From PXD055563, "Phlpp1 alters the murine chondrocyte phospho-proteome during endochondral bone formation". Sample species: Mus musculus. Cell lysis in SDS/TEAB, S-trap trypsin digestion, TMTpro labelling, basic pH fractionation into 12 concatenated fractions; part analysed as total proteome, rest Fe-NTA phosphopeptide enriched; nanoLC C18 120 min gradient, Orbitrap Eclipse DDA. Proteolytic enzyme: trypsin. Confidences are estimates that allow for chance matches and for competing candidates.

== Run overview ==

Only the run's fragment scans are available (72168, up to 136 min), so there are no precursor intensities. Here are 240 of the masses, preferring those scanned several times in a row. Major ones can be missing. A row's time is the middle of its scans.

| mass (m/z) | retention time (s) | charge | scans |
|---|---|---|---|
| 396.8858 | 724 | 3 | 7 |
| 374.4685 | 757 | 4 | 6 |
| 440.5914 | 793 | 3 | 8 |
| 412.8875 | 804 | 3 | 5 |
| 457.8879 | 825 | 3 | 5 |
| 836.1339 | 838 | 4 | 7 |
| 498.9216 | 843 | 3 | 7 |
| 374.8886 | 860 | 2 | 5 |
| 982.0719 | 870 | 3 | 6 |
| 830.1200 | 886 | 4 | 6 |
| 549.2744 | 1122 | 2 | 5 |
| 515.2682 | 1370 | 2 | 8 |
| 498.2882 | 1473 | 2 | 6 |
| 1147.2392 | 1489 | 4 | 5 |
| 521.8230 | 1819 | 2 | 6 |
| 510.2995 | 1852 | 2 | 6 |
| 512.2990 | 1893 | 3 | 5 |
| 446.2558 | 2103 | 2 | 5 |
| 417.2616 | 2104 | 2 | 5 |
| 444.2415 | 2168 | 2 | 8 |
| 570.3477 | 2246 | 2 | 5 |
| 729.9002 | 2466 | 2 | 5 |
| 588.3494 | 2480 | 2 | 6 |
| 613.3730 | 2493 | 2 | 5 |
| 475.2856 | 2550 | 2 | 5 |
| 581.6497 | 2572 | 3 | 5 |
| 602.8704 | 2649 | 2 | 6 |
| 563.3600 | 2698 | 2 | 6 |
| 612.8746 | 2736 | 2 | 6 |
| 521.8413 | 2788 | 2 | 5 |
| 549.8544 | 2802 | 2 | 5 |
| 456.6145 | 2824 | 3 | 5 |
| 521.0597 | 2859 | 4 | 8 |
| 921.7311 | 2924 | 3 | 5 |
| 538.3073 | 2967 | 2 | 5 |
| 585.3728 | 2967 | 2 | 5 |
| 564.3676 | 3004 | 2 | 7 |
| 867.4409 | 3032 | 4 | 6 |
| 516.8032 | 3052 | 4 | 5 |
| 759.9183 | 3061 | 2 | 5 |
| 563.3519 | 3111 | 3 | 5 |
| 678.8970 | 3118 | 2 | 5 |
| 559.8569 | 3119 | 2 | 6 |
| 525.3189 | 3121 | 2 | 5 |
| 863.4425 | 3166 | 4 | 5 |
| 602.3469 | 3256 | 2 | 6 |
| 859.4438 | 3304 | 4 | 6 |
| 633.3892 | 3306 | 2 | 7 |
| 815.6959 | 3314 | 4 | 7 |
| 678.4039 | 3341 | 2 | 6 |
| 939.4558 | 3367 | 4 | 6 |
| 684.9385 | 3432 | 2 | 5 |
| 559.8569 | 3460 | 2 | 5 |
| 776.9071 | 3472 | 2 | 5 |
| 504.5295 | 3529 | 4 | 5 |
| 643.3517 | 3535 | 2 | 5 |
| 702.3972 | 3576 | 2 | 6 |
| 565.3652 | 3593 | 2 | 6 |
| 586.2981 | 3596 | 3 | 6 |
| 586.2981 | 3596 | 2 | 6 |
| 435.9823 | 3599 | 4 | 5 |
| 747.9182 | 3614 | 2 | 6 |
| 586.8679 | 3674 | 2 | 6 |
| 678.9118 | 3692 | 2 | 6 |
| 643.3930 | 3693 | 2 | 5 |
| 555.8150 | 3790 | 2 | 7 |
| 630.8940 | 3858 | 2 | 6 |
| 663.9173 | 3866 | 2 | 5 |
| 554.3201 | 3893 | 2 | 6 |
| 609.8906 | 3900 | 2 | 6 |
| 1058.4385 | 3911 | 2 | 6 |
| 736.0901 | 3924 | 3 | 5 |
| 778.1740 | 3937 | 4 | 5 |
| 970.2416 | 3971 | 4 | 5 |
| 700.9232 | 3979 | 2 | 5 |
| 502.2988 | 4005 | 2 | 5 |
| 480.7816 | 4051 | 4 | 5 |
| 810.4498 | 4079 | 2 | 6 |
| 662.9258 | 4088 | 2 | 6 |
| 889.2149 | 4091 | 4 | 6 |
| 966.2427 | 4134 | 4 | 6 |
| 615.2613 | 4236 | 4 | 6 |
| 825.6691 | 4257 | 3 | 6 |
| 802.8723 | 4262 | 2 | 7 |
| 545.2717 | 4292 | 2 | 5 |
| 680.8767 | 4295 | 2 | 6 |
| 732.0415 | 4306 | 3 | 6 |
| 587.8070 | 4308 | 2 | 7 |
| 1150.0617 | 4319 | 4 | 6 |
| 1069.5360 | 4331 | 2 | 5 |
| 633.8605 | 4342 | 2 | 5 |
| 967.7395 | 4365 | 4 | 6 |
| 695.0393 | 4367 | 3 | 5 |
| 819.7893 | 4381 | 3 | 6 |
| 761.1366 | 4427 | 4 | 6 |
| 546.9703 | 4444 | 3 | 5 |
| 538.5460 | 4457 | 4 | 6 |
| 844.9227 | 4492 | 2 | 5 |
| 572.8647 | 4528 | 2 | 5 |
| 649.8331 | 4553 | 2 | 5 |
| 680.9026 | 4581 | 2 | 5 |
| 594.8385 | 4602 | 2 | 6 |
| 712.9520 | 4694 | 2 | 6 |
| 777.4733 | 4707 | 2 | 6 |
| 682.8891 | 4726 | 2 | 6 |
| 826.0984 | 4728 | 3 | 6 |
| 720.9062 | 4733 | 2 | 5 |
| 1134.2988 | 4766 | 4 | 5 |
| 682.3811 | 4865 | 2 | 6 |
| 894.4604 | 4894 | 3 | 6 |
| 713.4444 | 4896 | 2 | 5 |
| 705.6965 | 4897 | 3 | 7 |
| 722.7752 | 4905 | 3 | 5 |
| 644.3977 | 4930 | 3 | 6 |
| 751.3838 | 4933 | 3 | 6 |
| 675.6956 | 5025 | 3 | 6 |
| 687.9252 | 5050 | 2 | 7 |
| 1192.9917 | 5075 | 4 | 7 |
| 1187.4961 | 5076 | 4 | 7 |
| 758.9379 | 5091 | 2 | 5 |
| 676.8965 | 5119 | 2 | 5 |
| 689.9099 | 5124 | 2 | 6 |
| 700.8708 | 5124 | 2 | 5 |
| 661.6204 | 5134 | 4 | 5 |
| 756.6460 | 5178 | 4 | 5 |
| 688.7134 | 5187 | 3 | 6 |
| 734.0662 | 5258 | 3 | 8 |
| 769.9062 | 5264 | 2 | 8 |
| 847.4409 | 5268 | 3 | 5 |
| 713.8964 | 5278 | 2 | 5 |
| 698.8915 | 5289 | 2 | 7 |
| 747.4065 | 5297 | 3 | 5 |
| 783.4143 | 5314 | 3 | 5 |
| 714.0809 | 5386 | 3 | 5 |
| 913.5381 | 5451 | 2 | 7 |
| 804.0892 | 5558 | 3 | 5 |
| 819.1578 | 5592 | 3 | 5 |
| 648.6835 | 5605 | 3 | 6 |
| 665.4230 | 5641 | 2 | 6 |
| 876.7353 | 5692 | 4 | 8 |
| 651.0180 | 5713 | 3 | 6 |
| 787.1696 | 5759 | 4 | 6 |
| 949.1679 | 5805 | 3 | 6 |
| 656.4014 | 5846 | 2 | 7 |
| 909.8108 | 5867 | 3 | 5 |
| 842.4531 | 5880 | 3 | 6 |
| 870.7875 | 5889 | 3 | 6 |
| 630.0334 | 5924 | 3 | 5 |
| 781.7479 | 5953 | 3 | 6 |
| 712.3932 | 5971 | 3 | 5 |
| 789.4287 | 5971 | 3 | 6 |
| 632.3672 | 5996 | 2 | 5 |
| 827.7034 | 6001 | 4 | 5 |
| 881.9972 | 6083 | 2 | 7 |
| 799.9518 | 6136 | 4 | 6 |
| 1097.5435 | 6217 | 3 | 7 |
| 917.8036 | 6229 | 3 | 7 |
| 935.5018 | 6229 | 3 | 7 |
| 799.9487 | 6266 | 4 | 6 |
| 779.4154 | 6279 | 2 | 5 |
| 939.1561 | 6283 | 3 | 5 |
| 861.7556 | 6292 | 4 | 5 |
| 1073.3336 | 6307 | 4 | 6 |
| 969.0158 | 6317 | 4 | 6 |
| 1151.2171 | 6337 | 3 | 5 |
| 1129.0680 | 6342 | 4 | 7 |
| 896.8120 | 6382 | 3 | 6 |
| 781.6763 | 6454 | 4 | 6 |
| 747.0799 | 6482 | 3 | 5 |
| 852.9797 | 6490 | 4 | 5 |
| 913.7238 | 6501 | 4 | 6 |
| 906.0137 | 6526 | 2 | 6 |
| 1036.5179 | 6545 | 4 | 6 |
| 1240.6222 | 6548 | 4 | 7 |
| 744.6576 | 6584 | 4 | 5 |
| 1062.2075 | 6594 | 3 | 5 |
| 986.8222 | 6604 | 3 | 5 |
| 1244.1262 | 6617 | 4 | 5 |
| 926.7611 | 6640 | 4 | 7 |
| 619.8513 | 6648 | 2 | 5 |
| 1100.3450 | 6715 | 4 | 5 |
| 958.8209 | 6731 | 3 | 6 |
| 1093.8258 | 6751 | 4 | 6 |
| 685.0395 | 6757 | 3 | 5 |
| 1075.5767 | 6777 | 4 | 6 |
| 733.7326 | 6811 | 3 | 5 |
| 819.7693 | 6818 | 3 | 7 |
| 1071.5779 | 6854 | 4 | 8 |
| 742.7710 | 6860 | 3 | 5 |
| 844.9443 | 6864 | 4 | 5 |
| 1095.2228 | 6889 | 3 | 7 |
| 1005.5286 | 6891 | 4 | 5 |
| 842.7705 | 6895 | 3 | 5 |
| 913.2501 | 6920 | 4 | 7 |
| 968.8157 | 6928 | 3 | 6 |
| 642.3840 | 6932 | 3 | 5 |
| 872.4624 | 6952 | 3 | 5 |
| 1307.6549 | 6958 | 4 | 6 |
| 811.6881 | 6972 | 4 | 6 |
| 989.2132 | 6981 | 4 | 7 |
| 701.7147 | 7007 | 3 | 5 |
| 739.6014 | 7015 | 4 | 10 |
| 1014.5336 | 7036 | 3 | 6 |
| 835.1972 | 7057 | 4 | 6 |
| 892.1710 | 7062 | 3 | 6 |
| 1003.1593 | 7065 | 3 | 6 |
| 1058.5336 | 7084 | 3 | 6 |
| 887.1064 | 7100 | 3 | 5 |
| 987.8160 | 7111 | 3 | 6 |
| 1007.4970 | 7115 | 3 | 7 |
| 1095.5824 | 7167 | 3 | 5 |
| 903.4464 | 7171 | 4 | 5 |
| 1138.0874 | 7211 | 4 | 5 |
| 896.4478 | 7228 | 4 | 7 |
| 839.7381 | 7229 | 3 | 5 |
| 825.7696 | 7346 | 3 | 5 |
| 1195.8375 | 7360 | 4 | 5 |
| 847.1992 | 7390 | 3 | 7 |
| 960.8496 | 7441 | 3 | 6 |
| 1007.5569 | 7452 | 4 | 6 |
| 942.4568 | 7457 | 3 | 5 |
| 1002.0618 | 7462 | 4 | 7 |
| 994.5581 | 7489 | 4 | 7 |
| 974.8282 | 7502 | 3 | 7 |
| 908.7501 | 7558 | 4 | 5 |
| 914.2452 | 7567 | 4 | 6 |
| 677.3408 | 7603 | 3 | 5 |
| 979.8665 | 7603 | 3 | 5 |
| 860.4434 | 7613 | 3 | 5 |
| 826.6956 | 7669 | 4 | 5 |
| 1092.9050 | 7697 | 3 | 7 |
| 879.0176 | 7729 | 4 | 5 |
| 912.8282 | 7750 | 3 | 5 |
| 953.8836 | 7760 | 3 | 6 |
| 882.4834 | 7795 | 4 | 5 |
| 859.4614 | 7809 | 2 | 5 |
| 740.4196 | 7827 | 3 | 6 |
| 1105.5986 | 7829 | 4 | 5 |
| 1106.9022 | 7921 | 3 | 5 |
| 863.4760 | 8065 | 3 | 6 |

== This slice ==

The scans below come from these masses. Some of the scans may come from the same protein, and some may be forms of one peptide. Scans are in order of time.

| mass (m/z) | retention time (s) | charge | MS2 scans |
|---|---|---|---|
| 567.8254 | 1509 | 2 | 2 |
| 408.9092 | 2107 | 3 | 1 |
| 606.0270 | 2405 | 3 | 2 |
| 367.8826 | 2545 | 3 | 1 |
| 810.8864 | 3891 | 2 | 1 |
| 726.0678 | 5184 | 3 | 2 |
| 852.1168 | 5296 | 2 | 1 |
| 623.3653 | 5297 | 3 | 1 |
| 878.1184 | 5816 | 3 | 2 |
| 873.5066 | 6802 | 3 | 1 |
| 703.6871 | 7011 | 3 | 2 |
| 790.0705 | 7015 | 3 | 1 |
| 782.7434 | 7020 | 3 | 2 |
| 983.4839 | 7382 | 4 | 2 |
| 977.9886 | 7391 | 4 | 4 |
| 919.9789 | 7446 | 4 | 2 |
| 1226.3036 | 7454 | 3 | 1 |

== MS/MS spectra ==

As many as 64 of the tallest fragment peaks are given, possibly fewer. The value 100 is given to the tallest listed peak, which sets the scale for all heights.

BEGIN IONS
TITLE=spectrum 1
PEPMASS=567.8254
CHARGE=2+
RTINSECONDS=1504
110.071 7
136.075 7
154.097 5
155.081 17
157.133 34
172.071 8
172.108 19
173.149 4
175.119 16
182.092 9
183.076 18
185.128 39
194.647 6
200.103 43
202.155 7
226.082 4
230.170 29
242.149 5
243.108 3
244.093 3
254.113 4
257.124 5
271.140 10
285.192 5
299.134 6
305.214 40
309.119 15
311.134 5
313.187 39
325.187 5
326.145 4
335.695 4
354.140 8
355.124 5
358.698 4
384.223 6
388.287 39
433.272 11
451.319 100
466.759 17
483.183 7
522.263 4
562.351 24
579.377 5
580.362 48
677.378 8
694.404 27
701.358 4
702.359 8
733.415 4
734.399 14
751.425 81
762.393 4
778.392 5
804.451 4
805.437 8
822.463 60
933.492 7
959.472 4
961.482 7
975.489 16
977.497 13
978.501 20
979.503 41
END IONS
Putative peptide: no confident match

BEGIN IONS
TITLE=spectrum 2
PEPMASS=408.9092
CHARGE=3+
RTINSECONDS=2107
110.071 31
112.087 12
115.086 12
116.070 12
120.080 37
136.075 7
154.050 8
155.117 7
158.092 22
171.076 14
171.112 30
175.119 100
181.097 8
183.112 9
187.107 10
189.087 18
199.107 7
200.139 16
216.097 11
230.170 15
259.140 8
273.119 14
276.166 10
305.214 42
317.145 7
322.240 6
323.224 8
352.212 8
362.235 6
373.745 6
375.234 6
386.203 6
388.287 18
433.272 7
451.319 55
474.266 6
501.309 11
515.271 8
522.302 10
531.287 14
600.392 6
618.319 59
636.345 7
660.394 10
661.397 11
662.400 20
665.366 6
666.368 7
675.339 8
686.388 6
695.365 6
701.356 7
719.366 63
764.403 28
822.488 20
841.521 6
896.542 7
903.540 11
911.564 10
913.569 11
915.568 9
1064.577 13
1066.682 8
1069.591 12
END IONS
Putative peptide: [+304.2071]-RGANFVTR
Reliability: 99%
Fragment matches: 112.087 imm. R-NH3 | 120.080 imm. F | 158.092 y1-NH3 | 175.119 y1 | 259.140 y2-NH3 | 276.166 y2 | 305.214 intact tag | 352.212 b4(2+) | 375.234 y3 | 501.309 b2-NH3 | 522.302 y4 | 636.345 y5 | 686.388 b4-NH3 | 764.403 y7

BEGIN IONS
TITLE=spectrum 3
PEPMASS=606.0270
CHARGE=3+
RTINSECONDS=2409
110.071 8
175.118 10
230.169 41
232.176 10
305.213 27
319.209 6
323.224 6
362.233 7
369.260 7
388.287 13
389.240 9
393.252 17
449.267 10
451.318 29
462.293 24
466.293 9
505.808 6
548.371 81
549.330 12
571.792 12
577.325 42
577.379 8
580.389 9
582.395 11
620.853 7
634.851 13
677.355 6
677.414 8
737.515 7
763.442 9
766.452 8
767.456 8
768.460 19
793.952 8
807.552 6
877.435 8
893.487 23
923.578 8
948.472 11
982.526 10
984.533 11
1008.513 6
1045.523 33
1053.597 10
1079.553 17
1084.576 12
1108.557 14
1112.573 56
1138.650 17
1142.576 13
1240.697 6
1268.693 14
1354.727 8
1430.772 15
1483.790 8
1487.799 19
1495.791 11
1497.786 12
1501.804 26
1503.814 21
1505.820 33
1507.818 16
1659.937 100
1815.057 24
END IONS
Putative peptide: [+304.2071]-K[+304.2071]ADSEEPK[+304.2071]
Reliability: 99%
Fragment matches: 305.213 intact tag | 369.260 b1(2+) | 451.318 y1 | 462.293 b3(2+) | 505.808 b4(2+) | 548.371 y2 | 634.851 b6(2+) | 677.414 y3 | 737.515 b1 | 893.487 y5 | 923.578 b3 | 1008.513 y6 | 1079.553 y7 | 1240.697 a6 | 1268.693 b6

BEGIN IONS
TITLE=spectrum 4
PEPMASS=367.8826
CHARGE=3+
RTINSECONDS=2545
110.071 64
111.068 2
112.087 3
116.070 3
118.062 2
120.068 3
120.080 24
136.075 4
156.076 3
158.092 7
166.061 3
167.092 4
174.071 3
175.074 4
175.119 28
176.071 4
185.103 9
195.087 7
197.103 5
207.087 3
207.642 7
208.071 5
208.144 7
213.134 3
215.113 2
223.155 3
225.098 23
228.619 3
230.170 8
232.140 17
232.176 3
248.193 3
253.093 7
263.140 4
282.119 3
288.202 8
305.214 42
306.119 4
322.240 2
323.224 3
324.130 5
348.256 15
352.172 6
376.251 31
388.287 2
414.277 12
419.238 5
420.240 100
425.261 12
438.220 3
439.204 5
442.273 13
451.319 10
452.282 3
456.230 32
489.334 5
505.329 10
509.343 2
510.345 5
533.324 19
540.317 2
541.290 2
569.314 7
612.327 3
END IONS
Putative peptide: [+304.2071]-DILSHGR
Reliability: 99%
Fragment matches: 110.071 imm. H | 112.087 imm. R-NH3 | 158.092 y1-NH3 | 167.092 internal HG-CO | 175.119 y1 | 185.103 y3(2+) | 195.087 internal HG | 197.103 internal SH-CO | 207.087 internal SH-H2O | 215.113 y2-NH3 | 225.098 internal SH | 228.619 y4(2+) | 232.140 y2 | 282.119 internal SHG | 305.214 intact tag | 352.172 y3-NH3 | 420.240 b1 | 438.220 y4-H2O | 439.204 y4-NH3 | 456.230 y4 | 505.329 a2 | 533.324 b2 | 569.314 y5

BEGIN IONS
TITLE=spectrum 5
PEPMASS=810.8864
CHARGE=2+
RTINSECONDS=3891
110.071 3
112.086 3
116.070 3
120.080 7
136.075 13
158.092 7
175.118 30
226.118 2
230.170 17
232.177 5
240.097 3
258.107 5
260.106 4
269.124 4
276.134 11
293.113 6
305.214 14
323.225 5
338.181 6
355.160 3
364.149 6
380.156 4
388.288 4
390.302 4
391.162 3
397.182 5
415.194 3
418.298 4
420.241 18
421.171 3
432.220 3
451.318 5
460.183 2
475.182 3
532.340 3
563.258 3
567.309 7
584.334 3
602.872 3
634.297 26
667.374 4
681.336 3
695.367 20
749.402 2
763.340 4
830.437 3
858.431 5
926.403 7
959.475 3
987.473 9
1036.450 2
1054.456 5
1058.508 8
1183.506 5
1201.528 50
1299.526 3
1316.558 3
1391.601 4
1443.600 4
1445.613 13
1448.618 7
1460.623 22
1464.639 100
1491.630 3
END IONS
Putative peptide: [+304.2071]-DFQYEAMQER
Reliability: 99%
Fragment matches: 112.086 imm. R-NH3 | 120.080 imm. F | 136.075 imm. Y | 158.092 y1-NH3 | 175.118 y1 | 240.097 internal QE-H2O | 258.107 internal QE | 260.106 internal MQ | 276.134 internal FQ | 293.113 internal YE | 305.214 intact tag | 364.149 internal YEA | 415.194 y3-NH3 | 420.241 b1 | 421.171 internal QYE | 432.220 y3 | 460.183 internal EAMQ | 563.258 y4 | 567.309 b2 | 634.297 y5 | 667.374 a3 | 695.367 b3 | 763.340 y6 | 830.437 a4 | 858.431 b4 | 926.403 y7 | 959.475 a5 | 987.473 b5 | 1036.450 y8-H2O | 1054.456 y8 | 1058.508 b6 | 1201.528 y9

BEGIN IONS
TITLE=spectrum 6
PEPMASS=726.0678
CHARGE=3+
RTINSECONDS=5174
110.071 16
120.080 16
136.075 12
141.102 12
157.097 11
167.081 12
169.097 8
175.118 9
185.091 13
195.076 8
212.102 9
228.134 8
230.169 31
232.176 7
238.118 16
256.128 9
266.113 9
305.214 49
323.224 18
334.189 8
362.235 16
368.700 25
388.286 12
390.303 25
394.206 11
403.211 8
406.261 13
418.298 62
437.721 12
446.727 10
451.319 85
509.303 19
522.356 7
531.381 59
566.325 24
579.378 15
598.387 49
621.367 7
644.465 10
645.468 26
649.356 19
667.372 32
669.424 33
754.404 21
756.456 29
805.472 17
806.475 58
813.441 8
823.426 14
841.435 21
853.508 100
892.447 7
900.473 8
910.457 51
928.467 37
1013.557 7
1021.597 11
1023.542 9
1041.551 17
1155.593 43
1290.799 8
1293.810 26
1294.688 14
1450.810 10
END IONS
Putative peptide: [+304.2071]-GFGTSSSLNPAPSAFK[+304.2071]
Reliability: 99%
Fragment matches: 120.080 imm. F | 141.102 internal PA-CO | 157.097 internal PS-CO | 167.081 internal PS-H2O | 169.097 internal PA | 185.091 internal PS | 212.102 internal NP | 228.134 internal LN | 238.118 internal APS-H2O | 256.128 internal APS | 305.214 intact tag | 362.235 b1 | 451.319 y1 | 509.303 b2 | 566.325 b3 | 598.387 y2 | 649.356 b4-H2O | 667.372 b4 | 669.424 y3 | 754.404 b5 | 756.456 y4 | 813.441 a6 | 823.426 b6-H2O | 841.435 b6 | 853.508 y5 | 900.473 a7 | 910.457 b7-H2O | 928.467 b7 | 1013.557 a8 | 1021.597 y7 | 1023.542 b8-H2O | 1041.551 b8 | 1155.593 b9

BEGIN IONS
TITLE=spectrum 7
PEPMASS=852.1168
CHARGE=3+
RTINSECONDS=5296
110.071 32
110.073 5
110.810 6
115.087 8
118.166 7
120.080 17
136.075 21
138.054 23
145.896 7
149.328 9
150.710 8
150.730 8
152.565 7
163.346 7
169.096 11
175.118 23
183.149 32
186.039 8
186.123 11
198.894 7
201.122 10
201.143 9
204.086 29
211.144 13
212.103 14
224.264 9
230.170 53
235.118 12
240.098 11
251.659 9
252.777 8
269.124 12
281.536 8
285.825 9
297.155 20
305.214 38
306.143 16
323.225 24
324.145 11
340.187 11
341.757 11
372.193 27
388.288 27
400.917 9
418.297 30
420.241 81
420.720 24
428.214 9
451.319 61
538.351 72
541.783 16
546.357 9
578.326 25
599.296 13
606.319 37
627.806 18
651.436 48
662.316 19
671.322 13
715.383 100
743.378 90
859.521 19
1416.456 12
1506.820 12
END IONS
Putative peptide: [+304.2071]-DWHPLEDGSYGTQIISK[+304.2071]
Reliability: 99%
Fragment matches: 110.071 imm. H | 136.075 imm. Y | 183.149 internal PL-CO | 201.122 internal IS | 211.144 internal PL | 235.118 internal HP | 305.214 intact tag | 324.145 internal WH | 340.187 internal PLE | 372.193 b3(2+) | 420.241 b1 | 420.720 b4(2+) | 451.319 y1 | 538.351 y2 | 541.783 b6(2+) | 578.326 a2 | 599.296 b7(2+) | 606.319 b2 | 627.806 b8(2+) | 651.436 y3 | 662.316 b9-H2O(2+) | 671.322 b9(2+) | 715.383 a3 | 743.378 b3

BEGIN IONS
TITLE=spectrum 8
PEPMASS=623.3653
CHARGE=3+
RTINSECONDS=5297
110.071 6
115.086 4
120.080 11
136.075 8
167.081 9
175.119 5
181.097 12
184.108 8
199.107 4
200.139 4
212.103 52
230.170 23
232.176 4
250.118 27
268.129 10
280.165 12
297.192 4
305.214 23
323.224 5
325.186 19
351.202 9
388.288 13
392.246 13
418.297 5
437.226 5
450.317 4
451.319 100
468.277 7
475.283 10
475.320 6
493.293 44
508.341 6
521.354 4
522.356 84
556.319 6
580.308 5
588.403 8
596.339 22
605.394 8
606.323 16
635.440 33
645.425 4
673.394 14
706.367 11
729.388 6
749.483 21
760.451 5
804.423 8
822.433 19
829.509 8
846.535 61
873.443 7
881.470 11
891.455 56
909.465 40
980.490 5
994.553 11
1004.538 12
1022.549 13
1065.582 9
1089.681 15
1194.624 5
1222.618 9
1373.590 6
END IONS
Putative peptide: [+304.2071]-STMPTSLPNLAK[+304.2071]
Reliability: 99%
Fragment matches: 181.097 internal PT-H2O | 184.108 internal PN-CO | 199.107 internal PT | 212.103 internal PN | 305.214 intact tag | 325.186 internal LPN | 392.246 b1 | 451.319 y1 | 475.283 b2-H2O | 493.293 b2 | 522.356 y2 | 596.339 a3 | 606.323 b3-H2O | 635.440 y3 | 749.483 y4 | 804.423 b5-H2O | 822.433 b5 | 829.509 y5-NH3 | 846.535 y5 | 881.470 a6 | 891.455 b6-H2O | 909.465 b6 | 994.553 a7 | 1004.538 b7-H2O | 1022.549 b7

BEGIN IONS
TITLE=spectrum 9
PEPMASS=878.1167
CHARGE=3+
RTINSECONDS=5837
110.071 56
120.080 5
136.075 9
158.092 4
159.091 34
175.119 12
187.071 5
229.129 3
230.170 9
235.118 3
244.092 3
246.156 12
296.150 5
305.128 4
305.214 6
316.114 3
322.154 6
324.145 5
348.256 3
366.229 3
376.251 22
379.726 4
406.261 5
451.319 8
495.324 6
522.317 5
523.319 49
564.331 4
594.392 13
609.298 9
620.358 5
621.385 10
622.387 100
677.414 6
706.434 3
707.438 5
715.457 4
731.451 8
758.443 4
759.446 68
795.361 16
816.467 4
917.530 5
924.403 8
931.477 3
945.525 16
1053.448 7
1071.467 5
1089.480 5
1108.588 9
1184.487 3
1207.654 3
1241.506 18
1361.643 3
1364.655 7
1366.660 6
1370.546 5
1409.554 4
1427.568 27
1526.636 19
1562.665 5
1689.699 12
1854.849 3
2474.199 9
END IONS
Putative peptide: no confident match

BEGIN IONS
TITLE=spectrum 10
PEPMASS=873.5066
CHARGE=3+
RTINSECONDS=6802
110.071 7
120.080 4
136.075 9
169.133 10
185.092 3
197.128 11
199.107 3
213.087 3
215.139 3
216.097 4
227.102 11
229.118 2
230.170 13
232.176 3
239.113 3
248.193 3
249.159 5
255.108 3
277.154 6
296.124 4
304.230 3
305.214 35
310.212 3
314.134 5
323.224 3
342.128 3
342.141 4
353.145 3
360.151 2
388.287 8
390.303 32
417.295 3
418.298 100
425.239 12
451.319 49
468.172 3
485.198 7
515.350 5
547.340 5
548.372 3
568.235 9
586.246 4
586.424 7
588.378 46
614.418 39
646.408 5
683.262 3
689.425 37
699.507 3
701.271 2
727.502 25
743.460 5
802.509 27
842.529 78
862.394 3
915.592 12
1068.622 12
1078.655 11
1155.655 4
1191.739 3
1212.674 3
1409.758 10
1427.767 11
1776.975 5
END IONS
Putative peptide: [+304.2071]-LPVIDPESGNTLYILTHK[+304.2071]
Reliability: 99%
Fragment matches: 110.071 imm. H | 136.075 imm. Y | 169.133 internal PV-CO | 185.092 internal DP-CO | 197.128 internal PV | 199.107 internal PE-CO | 213.087 internal DP | 215.139 internal TL | 216.097 internal NT | 227.102 internal PE | 229.118 internal ID | 239.113 internal TH | 249.159 internal LY-CO | 277.154 internal LY | 296.124 internal PES-H2O | 305.214 intact tag | 310.212 internal PVI | 314.134 internal PES | 342.128 internal DPE | 360.151 internal SGNT | 390.303 a1 | 418.298 b1 | 425.239 internal PVID | 451.319 y1 | 485.198 internal PESGN | 515.350 b2 | 586.246 internal PESGNT | 586.424 a3 | 588.378 y2 | 614.418 b3 | 689.425 y3 | 699.507 a4 | 727.502 b4 | 802.509 y4 | 842.529 b5 | 915.592 y5 | 1068.622 b7 | 1078.655 y6 | 1155.655 b8 | 1191.739 y7 | 1212.674 b9 | 1409.758 b11-H2O | 1427.767 b11 | 1776.975 y13

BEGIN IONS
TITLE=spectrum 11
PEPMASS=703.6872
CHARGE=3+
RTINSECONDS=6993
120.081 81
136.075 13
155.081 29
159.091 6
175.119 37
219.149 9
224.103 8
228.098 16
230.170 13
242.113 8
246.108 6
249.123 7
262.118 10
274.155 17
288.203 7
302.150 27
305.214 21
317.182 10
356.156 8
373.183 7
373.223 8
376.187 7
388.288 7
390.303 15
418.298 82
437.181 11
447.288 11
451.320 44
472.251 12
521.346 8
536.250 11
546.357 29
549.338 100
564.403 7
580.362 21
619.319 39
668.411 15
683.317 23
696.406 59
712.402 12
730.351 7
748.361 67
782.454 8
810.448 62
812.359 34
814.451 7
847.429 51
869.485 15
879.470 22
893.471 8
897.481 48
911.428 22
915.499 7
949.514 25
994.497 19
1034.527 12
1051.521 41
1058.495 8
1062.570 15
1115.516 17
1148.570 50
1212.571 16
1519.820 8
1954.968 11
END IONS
Putative peptide: [+304.2071]-LMFNSPGFVEFVM[+15.9949]DR
Reliability: 99%
Fragment matches: 120.081 imm. F | 155.081 internal PG | 175.119 y1 | 224.103 internal SPG-H2O | 242.113 internal SPG | 262.118 internal FN | 302.150 internal PGF | 305.214 intact tag | 356.156 internal NSPG | 373.183 y3-CH4SO | 376.187 internal FVE | 390.303 a1 | 418.298 b1 | 437.181 y3 | 472.251 y4-CH4SO | 521.346 a2 | 536.250 y4 | 549.338 b2 | 619.319 y5-CH4SO | 668.411 a3 | 683.317 y5 | 696.406 b3 | 748.361 y6-CH4SO | 782.454 a4 | 810.448 b4 | 812.359 y6 | 847.429 y7-CH4SO | 869.485 a5 | 879.470 b5-H2O | 897.481 b5 | 911.428 y7 | 994.497 y8-CH4SO | 1034.527 b7-NH3 | 1051.521 y9-CH4SO | 1058.495 y8 | 1115.516 y9 | 1148.570 y10-CH4SO | 1212.571 y10

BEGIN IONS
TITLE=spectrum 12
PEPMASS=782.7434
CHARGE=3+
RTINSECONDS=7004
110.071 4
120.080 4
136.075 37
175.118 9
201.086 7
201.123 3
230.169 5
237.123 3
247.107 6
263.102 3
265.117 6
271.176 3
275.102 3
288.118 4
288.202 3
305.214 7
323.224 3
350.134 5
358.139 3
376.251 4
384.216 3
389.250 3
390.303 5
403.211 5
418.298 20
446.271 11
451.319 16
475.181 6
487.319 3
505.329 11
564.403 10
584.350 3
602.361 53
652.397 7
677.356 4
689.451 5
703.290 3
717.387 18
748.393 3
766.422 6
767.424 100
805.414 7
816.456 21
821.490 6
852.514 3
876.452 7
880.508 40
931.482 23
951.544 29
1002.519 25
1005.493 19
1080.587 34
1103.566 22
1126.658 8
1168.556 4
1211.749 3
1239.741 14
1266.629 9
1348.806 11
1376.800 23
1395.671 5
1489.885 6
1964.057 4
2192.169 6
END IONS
Putative peptide: [+304.2071]-ISFDLAEYTADVDGVGTLR
Reliability: 99%
Fragment matches: 120.080 imm. F | 136.075 imm. Y | 175.118 y1 | 201.086 internal AE | 237.123 internal YT-CO | 247.107 internal YT-H2O | 263.102 internal FD | 265.117 internal YT | 271.176 y2-NH3 | 288.118 internal TAD | 288.202 y2 | 305.214 intact tag | 350.134 internal SFD | 389.250 y3 | 390.303 a1 | 418.298 b1 | 446.271 y4 | 487.319 b2-H2O | 505.329 b2 | 584.350 y6-H2O | 602.361 y6 | 652.397 b3 | 717.387 y7 | 767.424 b4 | 816.456 y8 | 852.514 a5 | 880.508 b5 | 931.482 y9 | 951.544 b6 | 1002.519 y10 | 1080.587 b7 | 1103.566 y11 | 1266.629 y12 | 1395.671 y13

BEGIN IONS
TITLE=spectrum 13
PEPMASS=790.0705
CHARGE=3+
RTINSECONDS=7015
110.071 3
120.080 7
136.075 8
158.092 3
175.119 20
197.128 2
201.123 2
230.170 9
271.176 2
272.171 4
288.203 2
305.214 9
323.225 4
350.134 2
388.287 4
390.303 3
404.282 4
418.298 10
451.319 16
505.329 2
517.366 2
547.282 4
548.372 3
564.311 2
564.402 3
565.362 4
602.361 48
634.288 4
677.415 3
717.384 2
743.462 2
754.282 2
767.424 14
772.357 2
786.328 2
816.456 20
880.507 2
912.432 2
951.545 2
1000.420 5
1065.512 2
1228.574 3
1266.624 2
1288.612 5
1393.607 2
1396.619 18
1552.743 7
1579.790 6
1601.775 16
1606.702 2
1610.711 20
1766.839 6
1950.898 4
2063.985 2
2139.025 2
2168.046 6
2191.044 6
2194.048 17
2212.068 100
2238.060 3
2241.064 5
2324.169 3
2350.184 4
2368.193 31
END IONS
Against scan 12, the neutral mass is about 21.98 Da heavier. Recurring here: scan 12's b5, b6, y1, y2, y6, y7, y8 and y12.
Putative peptide: [+304.2071]-ISFDLAEYTADVDGVGTLR with a sodium ion in place of a proton (+21.982 Da) (unlocalised)
Reliability: 90%
Fragment matches: 120.080 imm. F | 136.075 imm. Y | 158.092 y1-NH3 | 175.119 y1 | 271.176 y2-NH3 | 288.203 y2 | 305.214 intact tag | 350.134 internal SFD | 390.303 a1 | 418.298 b1 | 505.329 b2 | 602.361 y6 | 717.384 y7 | 767.424 b4 | 816.456 y8 | 880.507 b5 | 951.545 b6 | 1266.624 y12 | 1552.743 b11 | 1601.775 y15 | 1766.839 b13 | 1950.898 y18 | 2368.193 precursor

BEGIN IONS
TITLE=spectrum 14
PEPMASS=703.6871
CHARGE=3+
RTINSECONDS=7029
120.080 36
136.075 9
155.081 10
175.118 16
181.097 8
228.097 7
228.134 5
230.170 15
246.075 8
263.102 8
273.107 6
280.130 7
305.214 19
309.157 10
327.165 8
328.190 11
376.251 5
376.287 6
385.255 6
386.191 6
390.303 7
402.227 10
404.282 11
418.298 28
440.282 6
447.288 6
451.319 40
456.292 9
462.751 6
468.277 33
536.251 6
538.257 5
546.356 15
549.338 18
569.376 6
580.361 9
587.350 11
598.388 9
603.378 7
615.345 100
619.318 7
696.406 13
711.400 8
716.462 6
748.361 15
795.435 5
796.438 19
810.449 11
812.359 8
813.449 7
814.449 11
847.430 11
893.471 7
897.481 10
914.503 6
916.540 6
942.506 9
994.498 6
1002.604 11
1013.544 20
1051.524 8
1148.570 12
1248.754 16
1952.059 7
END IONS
The same precursor as scan 11. The peaks in common include scan 11's b1, b2, b3, b4, b5, y1, y4 and y6.
Putative peptide: [+304.2071]-LMFNSPGFVEFVM[+15.9949]DR
Reliability: 99%
Fragment matches: 120.080 imm. F | 175.118 y1 | 305.214 intact tag | 390.303 a1 | 418.298 b1 | 536.251 y4 | 549.338 b2 | 619.318 y5-CH4SO | 696.406 b3 | 748.361 y6-CH4SO | 810.449 b4 | 812.359 y6 | 847.430 y7-CH4SO | 897.481 b5 | 994.498 y8-CH4SO | 1051.524 y9-CH4SO | 1148.570 y10-CH4SO

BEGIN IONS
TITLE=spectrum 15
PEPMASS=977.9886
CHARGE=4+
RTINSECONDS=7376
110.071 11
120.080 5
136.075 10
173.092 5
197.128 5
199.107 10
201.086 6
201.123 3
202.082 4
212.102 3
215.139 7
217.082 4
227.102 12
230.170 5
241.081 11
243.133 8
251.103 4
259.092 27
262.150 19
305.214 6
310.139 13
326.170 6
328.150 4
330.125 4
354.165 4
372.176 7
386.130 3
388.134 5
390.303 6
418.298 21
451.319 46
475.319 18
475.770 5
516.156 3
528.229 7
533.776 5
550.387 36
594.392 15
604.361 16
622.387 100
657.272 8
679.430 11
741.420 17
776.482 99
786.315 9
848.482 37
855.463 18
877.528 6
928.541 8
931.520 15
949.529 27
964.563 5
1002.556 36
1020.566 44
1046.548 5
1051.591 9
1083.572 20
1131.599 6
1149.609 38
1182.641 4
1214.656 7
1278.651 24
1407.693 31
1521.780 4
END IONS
Putative peptide: [+304.2071]-IGFPETAEEELEEIASENSDSIYSSTPEVK[+304.2071]
Reliability: 99%
Fragment matches: 120.080 imm. F | 136.075 imm. Y | 173.092 internal TA | 199.107 internal TP | 201.086 internal AE | 201.123 internal SI | 202.082 internal NS | 215.139 internal EL-CO | 217.082 internal SE | 227.102 internal PE | 241.081 internal EE-H2O | 243.133 internal EL | 251.103 internal YS | 259.092 internal EE | 305.214 intact tag | 310.139 internal PET-H2O | 326.170 internal PEV | 328.150 internal PET | 354.165 internal EEL-H2O | 372.176 internal EEL | 388.134 internal EEE | 390.303 a1 | 418.298 b1 | 451.319 y1 | 475.319 b2 | 528.229 internal PETAE | 550.387 y2 | 594.392 a3 | 622.387 b3 | 657.272 internal PETAEE | 679.430 y3 | 776.482 y4 | 848.482 b5 | 877.528 y5 | 931.520 b6-H2O | 949.529 b6 | 964.563 y6 | 1002.556 b7-H2O | 1020.566 b7 | 1051.591 y7 | 1131.599 b8-H2O | 1149.609 b8 | 1214.656 y8 | 1278.651 b9 | 1407.693 b10

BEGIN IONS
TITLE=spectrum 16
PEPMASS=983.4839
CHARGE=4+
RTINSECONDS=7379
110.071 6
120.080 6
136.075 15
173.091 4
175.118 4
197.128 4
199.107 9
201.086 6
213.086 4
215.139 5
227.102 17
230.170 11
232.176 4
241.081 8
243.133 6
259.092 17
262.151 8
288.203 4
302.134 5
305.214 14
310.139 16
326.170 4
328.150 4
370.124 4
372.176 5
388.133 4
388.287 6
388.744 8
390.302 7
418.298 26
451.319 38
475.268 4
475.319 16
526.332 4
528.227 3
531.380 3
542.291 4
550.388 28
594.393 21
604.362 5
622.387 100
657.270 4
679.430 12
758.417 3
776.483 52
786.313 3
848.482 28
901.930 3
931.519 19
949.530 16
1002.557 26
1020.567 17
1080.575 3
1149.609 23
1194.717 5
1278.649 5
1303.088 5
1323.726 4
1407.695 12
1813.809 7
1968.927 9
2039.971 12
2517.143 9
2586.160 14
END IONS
Against scan 15, the neutral mass is about 21.98 Da heavier. Recurring here: that scan's b7, b8, b9, b10, y1, y2, y3 and y4.
Putative peptide: [+304.2071]-IGFPETAEEELEEIASENSDSIYSSTPEVK[+304.2071] with a sodium ion in place of a proton (+21.982 Da) (unlocalised)
Reliability: 90%
Fragment matches: 120.080 imm. F | 136.075 imm. Y | 173.091 internal TA | 199.107 internal TP | 201.086 internal AE | 215.139 internal EL-CO | 227.102 internal PE | 241.081 internal EE-H2O | 243.133 internal EL | 259.092 internal EE | 302.134 internal ETA | 305.214 intact tag | 310.139 internal PET-H2O | 326.170 internal PEV | 328.150 internal PET | 370.124 internal EEE-H2O | 372.176 internal EEL | 388.133 internal EEE | 388.744 y4(2+) | 390.302 a1 | 418.298 b1 | 451.319 y1 | 475.319 b2 | 528.227 internal PETAE | 550.388 y2 | 594.393 a3 | 622.387 b3 | 657.270 internal PETAEE | 679.430 y3 | 776.483 y4 | 848.482 b5 | 931.519 b6-H2O | 949.530 b6 | 1002.557 b7-H2O | 1020.567 b7 | 1149.609 b8 | 1278.649 b9 | 1407.695 b10 | 1968.927 y15 | 2039.971 y16 | 2517.143 b20 | 2586.160 b21-H2O

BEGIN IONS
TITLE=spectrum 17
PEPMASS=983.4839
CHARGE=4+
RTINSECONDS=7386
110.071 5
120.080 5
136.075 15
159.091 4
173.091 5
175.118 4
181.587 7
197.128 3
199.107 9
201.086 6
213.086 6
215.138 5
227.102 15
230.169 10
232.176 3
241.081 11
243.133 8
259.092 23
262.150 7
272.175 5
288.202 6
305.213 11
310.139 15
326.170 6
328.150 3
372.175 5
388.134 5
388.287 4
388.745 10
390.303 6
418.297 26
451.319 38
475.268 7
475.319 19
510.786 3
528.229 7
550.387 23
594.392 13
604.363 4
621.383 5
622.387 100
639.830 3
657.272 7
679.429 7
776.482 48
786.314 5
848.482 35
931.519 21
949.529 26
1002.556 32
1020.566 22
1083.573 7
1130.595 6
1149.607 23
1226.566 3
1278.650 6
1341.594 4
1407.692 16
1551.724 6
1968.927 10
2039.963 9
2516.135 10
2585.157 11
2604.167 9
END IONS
The same precursor as scan 16 and at about the same time. A modification may sit on another residue here, which would move the fragments between the two sites. Recurring here: that scan's b10, y1, y2, y3, y4, y4(2+), y15 and y16.
Putative peptide: [+304.2071]-IGFPETAEEELEEIASENSDSIYSSTPEVK[+304.2071] plus a sodium ion in place of a proton (+21.982 Da), site not determined
Reliability: 90%
Fragment matches: 120.080 imm. F | 136.075 imm. Y | 173.091 internal TA | 199.107 internal TP | 201.086 internal AE | 215.138 internal EL-CO | 227.102 internal PE | 241.081 internal EE-H2O | 243.133 internal EL | 259.092 internal EE | 305.213 intact tag | 310.139 internal PET-H2O | 326.170 internal PEV | 328.150 internal PET | 372.175 internal EEL | 388.134 internal EEE | 388.745 y4(2+) | 390.303 a1 | 418.297 b1 | 451.319 y1 | 475.319 b2 | 528.229 internal PETAE | 550.387 y2 | 594.392 a3 | 622.387 b3 | 657.272 internal PETAEE | 679.429 y3 | 776.482 y4 | 848.482 b5 | 931.519 b6-H2O | 949.529 b6 | 1002.556 b7-H2O | 1020.566 b7 | 1149.607 b8 | 1278.650 b9 | 1407.692 b10 | 1968.927 y15 | 2039.963 y16 | 2604.167 b21

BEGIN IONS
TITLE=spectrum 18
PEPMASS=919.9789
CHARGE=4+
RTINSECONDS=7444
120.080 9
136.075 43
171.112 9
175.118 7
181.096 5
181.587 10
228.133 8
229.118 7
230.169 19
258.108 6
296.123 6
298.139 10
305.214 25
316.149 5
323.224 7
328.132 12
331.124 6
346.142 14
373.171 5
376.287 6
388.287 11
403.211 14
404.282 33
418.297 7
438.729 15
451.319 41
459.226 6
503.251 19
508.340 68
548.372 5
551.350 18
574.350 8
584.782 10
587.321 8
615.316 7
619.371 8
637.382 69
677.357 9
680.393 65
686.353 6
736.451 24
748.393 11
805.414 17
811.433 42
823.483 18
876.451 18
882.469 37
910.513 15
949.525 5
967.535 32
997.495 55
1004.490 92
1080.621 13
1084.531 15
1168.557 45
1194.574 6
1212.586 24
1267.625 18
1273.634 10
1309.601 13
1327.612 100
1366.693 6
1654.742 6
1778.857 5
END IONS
Putative peptide: [+304.2071]-VFEMADSQDPTM[+15.9949]IGVAVDTVGILGSSVEGK[+304.2071]
Reliability: 99%
Fragment matches: 120.080 imm. F | 171.112 internal IG | 228.133 internal GVA | 229.118 internal VE | 298.139 internal VDT-H2O | 305.214 intact tag | 316.149 internal VDT | 328.132 internal PTM[+15.9949]-H2O | 331.124 internal DSQ | 346.142 internal PTM[+15.9949] | 373.171 internal DTVG | 376.287 a1 | 404.282 b1 | 451.319 y1 | 459.226 internal PTM[+15.9949]I | 508.340 y2 | 551.350 b2 | 615.316 internal PTM[+15.9949]IGV | 619.371 y3-H2O | 637.382 y3 | 680.393 b3 | 736.451 y4 | 811.433 b4 | 823.483 y5 | 882.469 b5 | 910.513 y6 | 949.525 y7-H2O | 967.535 y7 | 997.495 b6 | 1080.621 y8 | 1084.531 b7 | 1194.574 b8-H2O | 1212.586 b8 | 1309.601 b9-H2O | 1327.612 b9 | 1654.742 b12-H2O | 1778.857 b14-CH4SO

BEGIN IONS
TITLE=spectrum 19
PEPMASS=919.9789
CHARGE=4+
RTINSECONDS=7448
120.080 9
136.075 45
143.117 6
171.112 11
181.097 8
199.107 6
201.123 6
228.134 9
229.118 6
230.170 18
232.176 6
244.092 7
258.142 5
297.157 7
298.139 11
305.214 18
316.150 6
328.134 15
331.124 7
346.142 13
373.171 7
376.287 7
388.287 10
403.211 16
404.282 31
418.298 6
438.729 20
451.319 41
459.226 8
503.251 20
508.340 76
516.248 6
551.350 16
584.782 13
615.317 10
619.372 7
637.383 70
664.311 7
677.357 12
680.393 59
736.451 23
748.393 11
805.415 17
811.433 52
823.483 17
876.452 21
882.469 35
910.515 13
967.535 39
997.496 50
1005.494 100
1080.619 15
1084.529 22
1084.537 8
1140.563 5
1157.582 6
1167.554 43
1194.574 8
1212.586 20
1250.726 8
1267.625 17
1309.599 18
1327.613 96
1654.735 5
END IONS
Same precursor as scan 18 and at about the same time. Recurring here: scan 18's y1, y2, y3, y4, y5, y6, y7 and y8.
Putative peptide: [+304.2071]-VFEMADSQDPTM[+15.9949]IGVAVDTVGILGSSVEGK[+304.2071]
Reliability: 99%
Fragment matches: 120.080 imm. F | 143.117 internal IG-CO | 171.112 internal IG | 181.097 internal PT-H2O | 199.107 internal PT | 201.123 internal TV | 228.134 internal GVA | 229.118 internal VE | 244.092 internal QD | 258.142 internal TVG | 298.139 internal VDT-H2O | 305.214 intact tag | 316.150 internal VDT | 328.134 internal PTM[+15.9949]-H2O | 331.124 internal DSQ | 346.142 internal PTM[+15.9949] | 373.171 internal DTVG | 376.287 a1 | 404.282 b1 | 451.319 y1 | 459.226 internal PTM[+15.9949]I | 508.340 y2 | 516.248 internal PTM[+15.9949]IG | 551.350 b2 | 615.317 internal PTM[+15.9949]IGV | 619.372 y3-H2O | 637.383 y3 | 680.393 b3 | 736.451 y4 | 811.433 b4 | 823.483 y5 | 882.469 b5 | 910.515 y6 | 967.535 y7 | 997.496 b6 | 1080.619 y8 | 1084.529 b7 | 1194.574 b8-H2O | 1212.586 b8 | 1250.726 y10 | 1309.599 b9-H2O | 1327.613 b9 | 1654.735 b12-H2O

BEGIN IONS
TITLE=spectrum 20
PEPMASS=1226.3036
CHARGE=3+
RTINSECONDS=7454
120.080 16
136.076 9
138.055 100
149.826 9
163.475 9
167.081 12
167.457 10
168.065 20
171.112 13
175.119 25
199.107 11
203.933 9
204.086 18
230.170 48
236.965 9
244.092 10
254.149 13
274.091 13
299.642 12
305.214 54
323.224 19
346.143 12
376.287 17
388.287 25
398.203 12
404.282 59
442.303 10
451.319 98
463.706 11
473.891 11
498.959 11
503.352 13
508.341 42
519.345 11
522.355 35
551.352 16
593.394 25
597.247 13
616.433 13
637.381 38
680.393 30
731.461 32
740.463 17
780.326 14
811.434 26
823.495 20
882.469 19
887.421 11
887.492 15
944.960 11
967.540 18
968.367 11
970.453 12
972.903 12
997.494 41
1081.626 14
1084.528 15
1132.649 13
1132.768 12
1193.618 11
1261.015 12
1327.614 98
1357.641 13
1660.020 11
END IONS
The same neutral mass as scan 18, at another charge and at about the same time. The peaks in common include scan 18's b5, b6, b7, b9, y1, y2, y3 and y7.
Putative peptide: [+304.2071]-VFEMADSQDPTM[+15.9949]IGVAVDTVGILGSSVEGK[+304.2071]
Reliability: 90%
Fragment matches: 120.080 imm. F | 305.214 intact tag | 346.143 internal PTM[+15.9949] | 376.287 a1 | 404.282 b1 | 451.319 y1 | 508.341 y2 | 551.352 b2 | 637.381 y3 | 680.393 b3 | 811.434 b4 | 882.469 b5 | 967.540 y7 | 997.494 b6 | 1084.528 b7 | 1327.614 b9

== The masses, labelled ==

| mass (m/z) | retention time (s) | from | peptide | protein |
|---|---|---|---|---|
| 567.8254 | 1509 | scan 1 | unknown | - |
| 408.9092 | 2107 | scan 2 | [+304.2071]-RGANFVTR | Gmds |
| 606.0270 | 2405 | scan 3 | [+304.2071]-K[+304.2071]ADSEEPK[+304.2071] | Nup153 |
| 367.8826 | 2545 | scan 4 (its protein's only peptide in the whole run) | [+304.2071]-DILSHGR | Chd7 (or a close relative) (rests on one peptide) |
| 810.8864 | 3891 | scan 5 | [+304.2071]-DFQYEAMQER | Tfip11 |
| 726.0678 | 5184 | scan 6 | [+304.2071]-GFGTSSSLNPAPSAFK[+304.2071] | Nup153 |
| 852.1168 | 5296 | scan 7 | [+304.2071]-DWHPLEDGSYGTQIISK[+304.2071] | Tfip11 |
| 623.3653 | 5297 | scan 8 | [+304.2071]-STMPTSLPNLAK[+304.2071] | Notch2 |
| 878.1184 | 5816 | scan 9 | unknown | - |
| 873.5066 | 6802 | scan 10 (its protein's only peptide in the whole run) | [+304.2071]-LPVIDPESGNTLYILTHK[+304.2071] | Prkag1 (rests on one peptide) |
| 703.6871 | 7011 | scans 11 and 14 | [+304.2071]-LMFNSPGFVEFVM[+15.9949]DR | Psmd5 |
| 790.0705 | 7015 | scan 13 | [+304.2071]-ISFDLAEYTADVDGVGTLR plus a sodium ion in place of a proton (+21.982 Da), site not determined | Gmds |
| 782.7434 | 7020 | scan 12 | [+304.2071]-ISFDLAEYTADVDGVGTLR | Gmds |
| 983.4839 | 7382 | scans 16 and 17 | [+304.2071]-IGFPETAEEELEEIASENSDSIYSSTPEVK[+304.2071] plus a sodium ion in place of a proton (+21.982 Da), site not determined | Strap |
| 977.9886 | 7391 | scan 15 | [+304.2071]-IGFPETAEEELEEIASENSDSIYSSTPEVK[+304.2071] | Strap |
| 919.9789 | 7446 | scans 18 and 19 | [+304.2071]-VFEMADSQDPTM[+15.9949]IGVAVDTVGILGSSVEGK[+304.2071] | Psmd5 |
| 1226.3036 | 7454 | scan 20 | [+304.2071]-VFEMADSQDPTM[+15.9949]IGVAVDTVGILGSSVEGK[+304.2071] | Psmd5 |

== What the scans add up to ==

- Scans 2, 12 and 13: 2 peptides of GDP-mannose 4,6 dehydratase (Gmds, Q8K0C9). These scans cover residues 116-134 and 214-221 of its 372 residues.
- Scans 3 and 6: 2 peptides of Nuclear pore complex protein Nup153 (Nup153, E9Q3G8). These scans cover residues 878-893 and 1110-1117 of its 1462 residues.
- Scans 5 and 7: 2 peptides of Tuftelin-interacting protein 11 (Tfip11, Q9ERA6). These scans cover residues 439-455 and 743-752 of its 838 residues.
- Scans 11, 14, 18, 19 and 20: 2 peptides of 26S proteasome non-ATPase regulatory subunit 5 (Psmd5, Q8BJY1). These scans cover residues 300-329 and 430-444 of its 504 residues.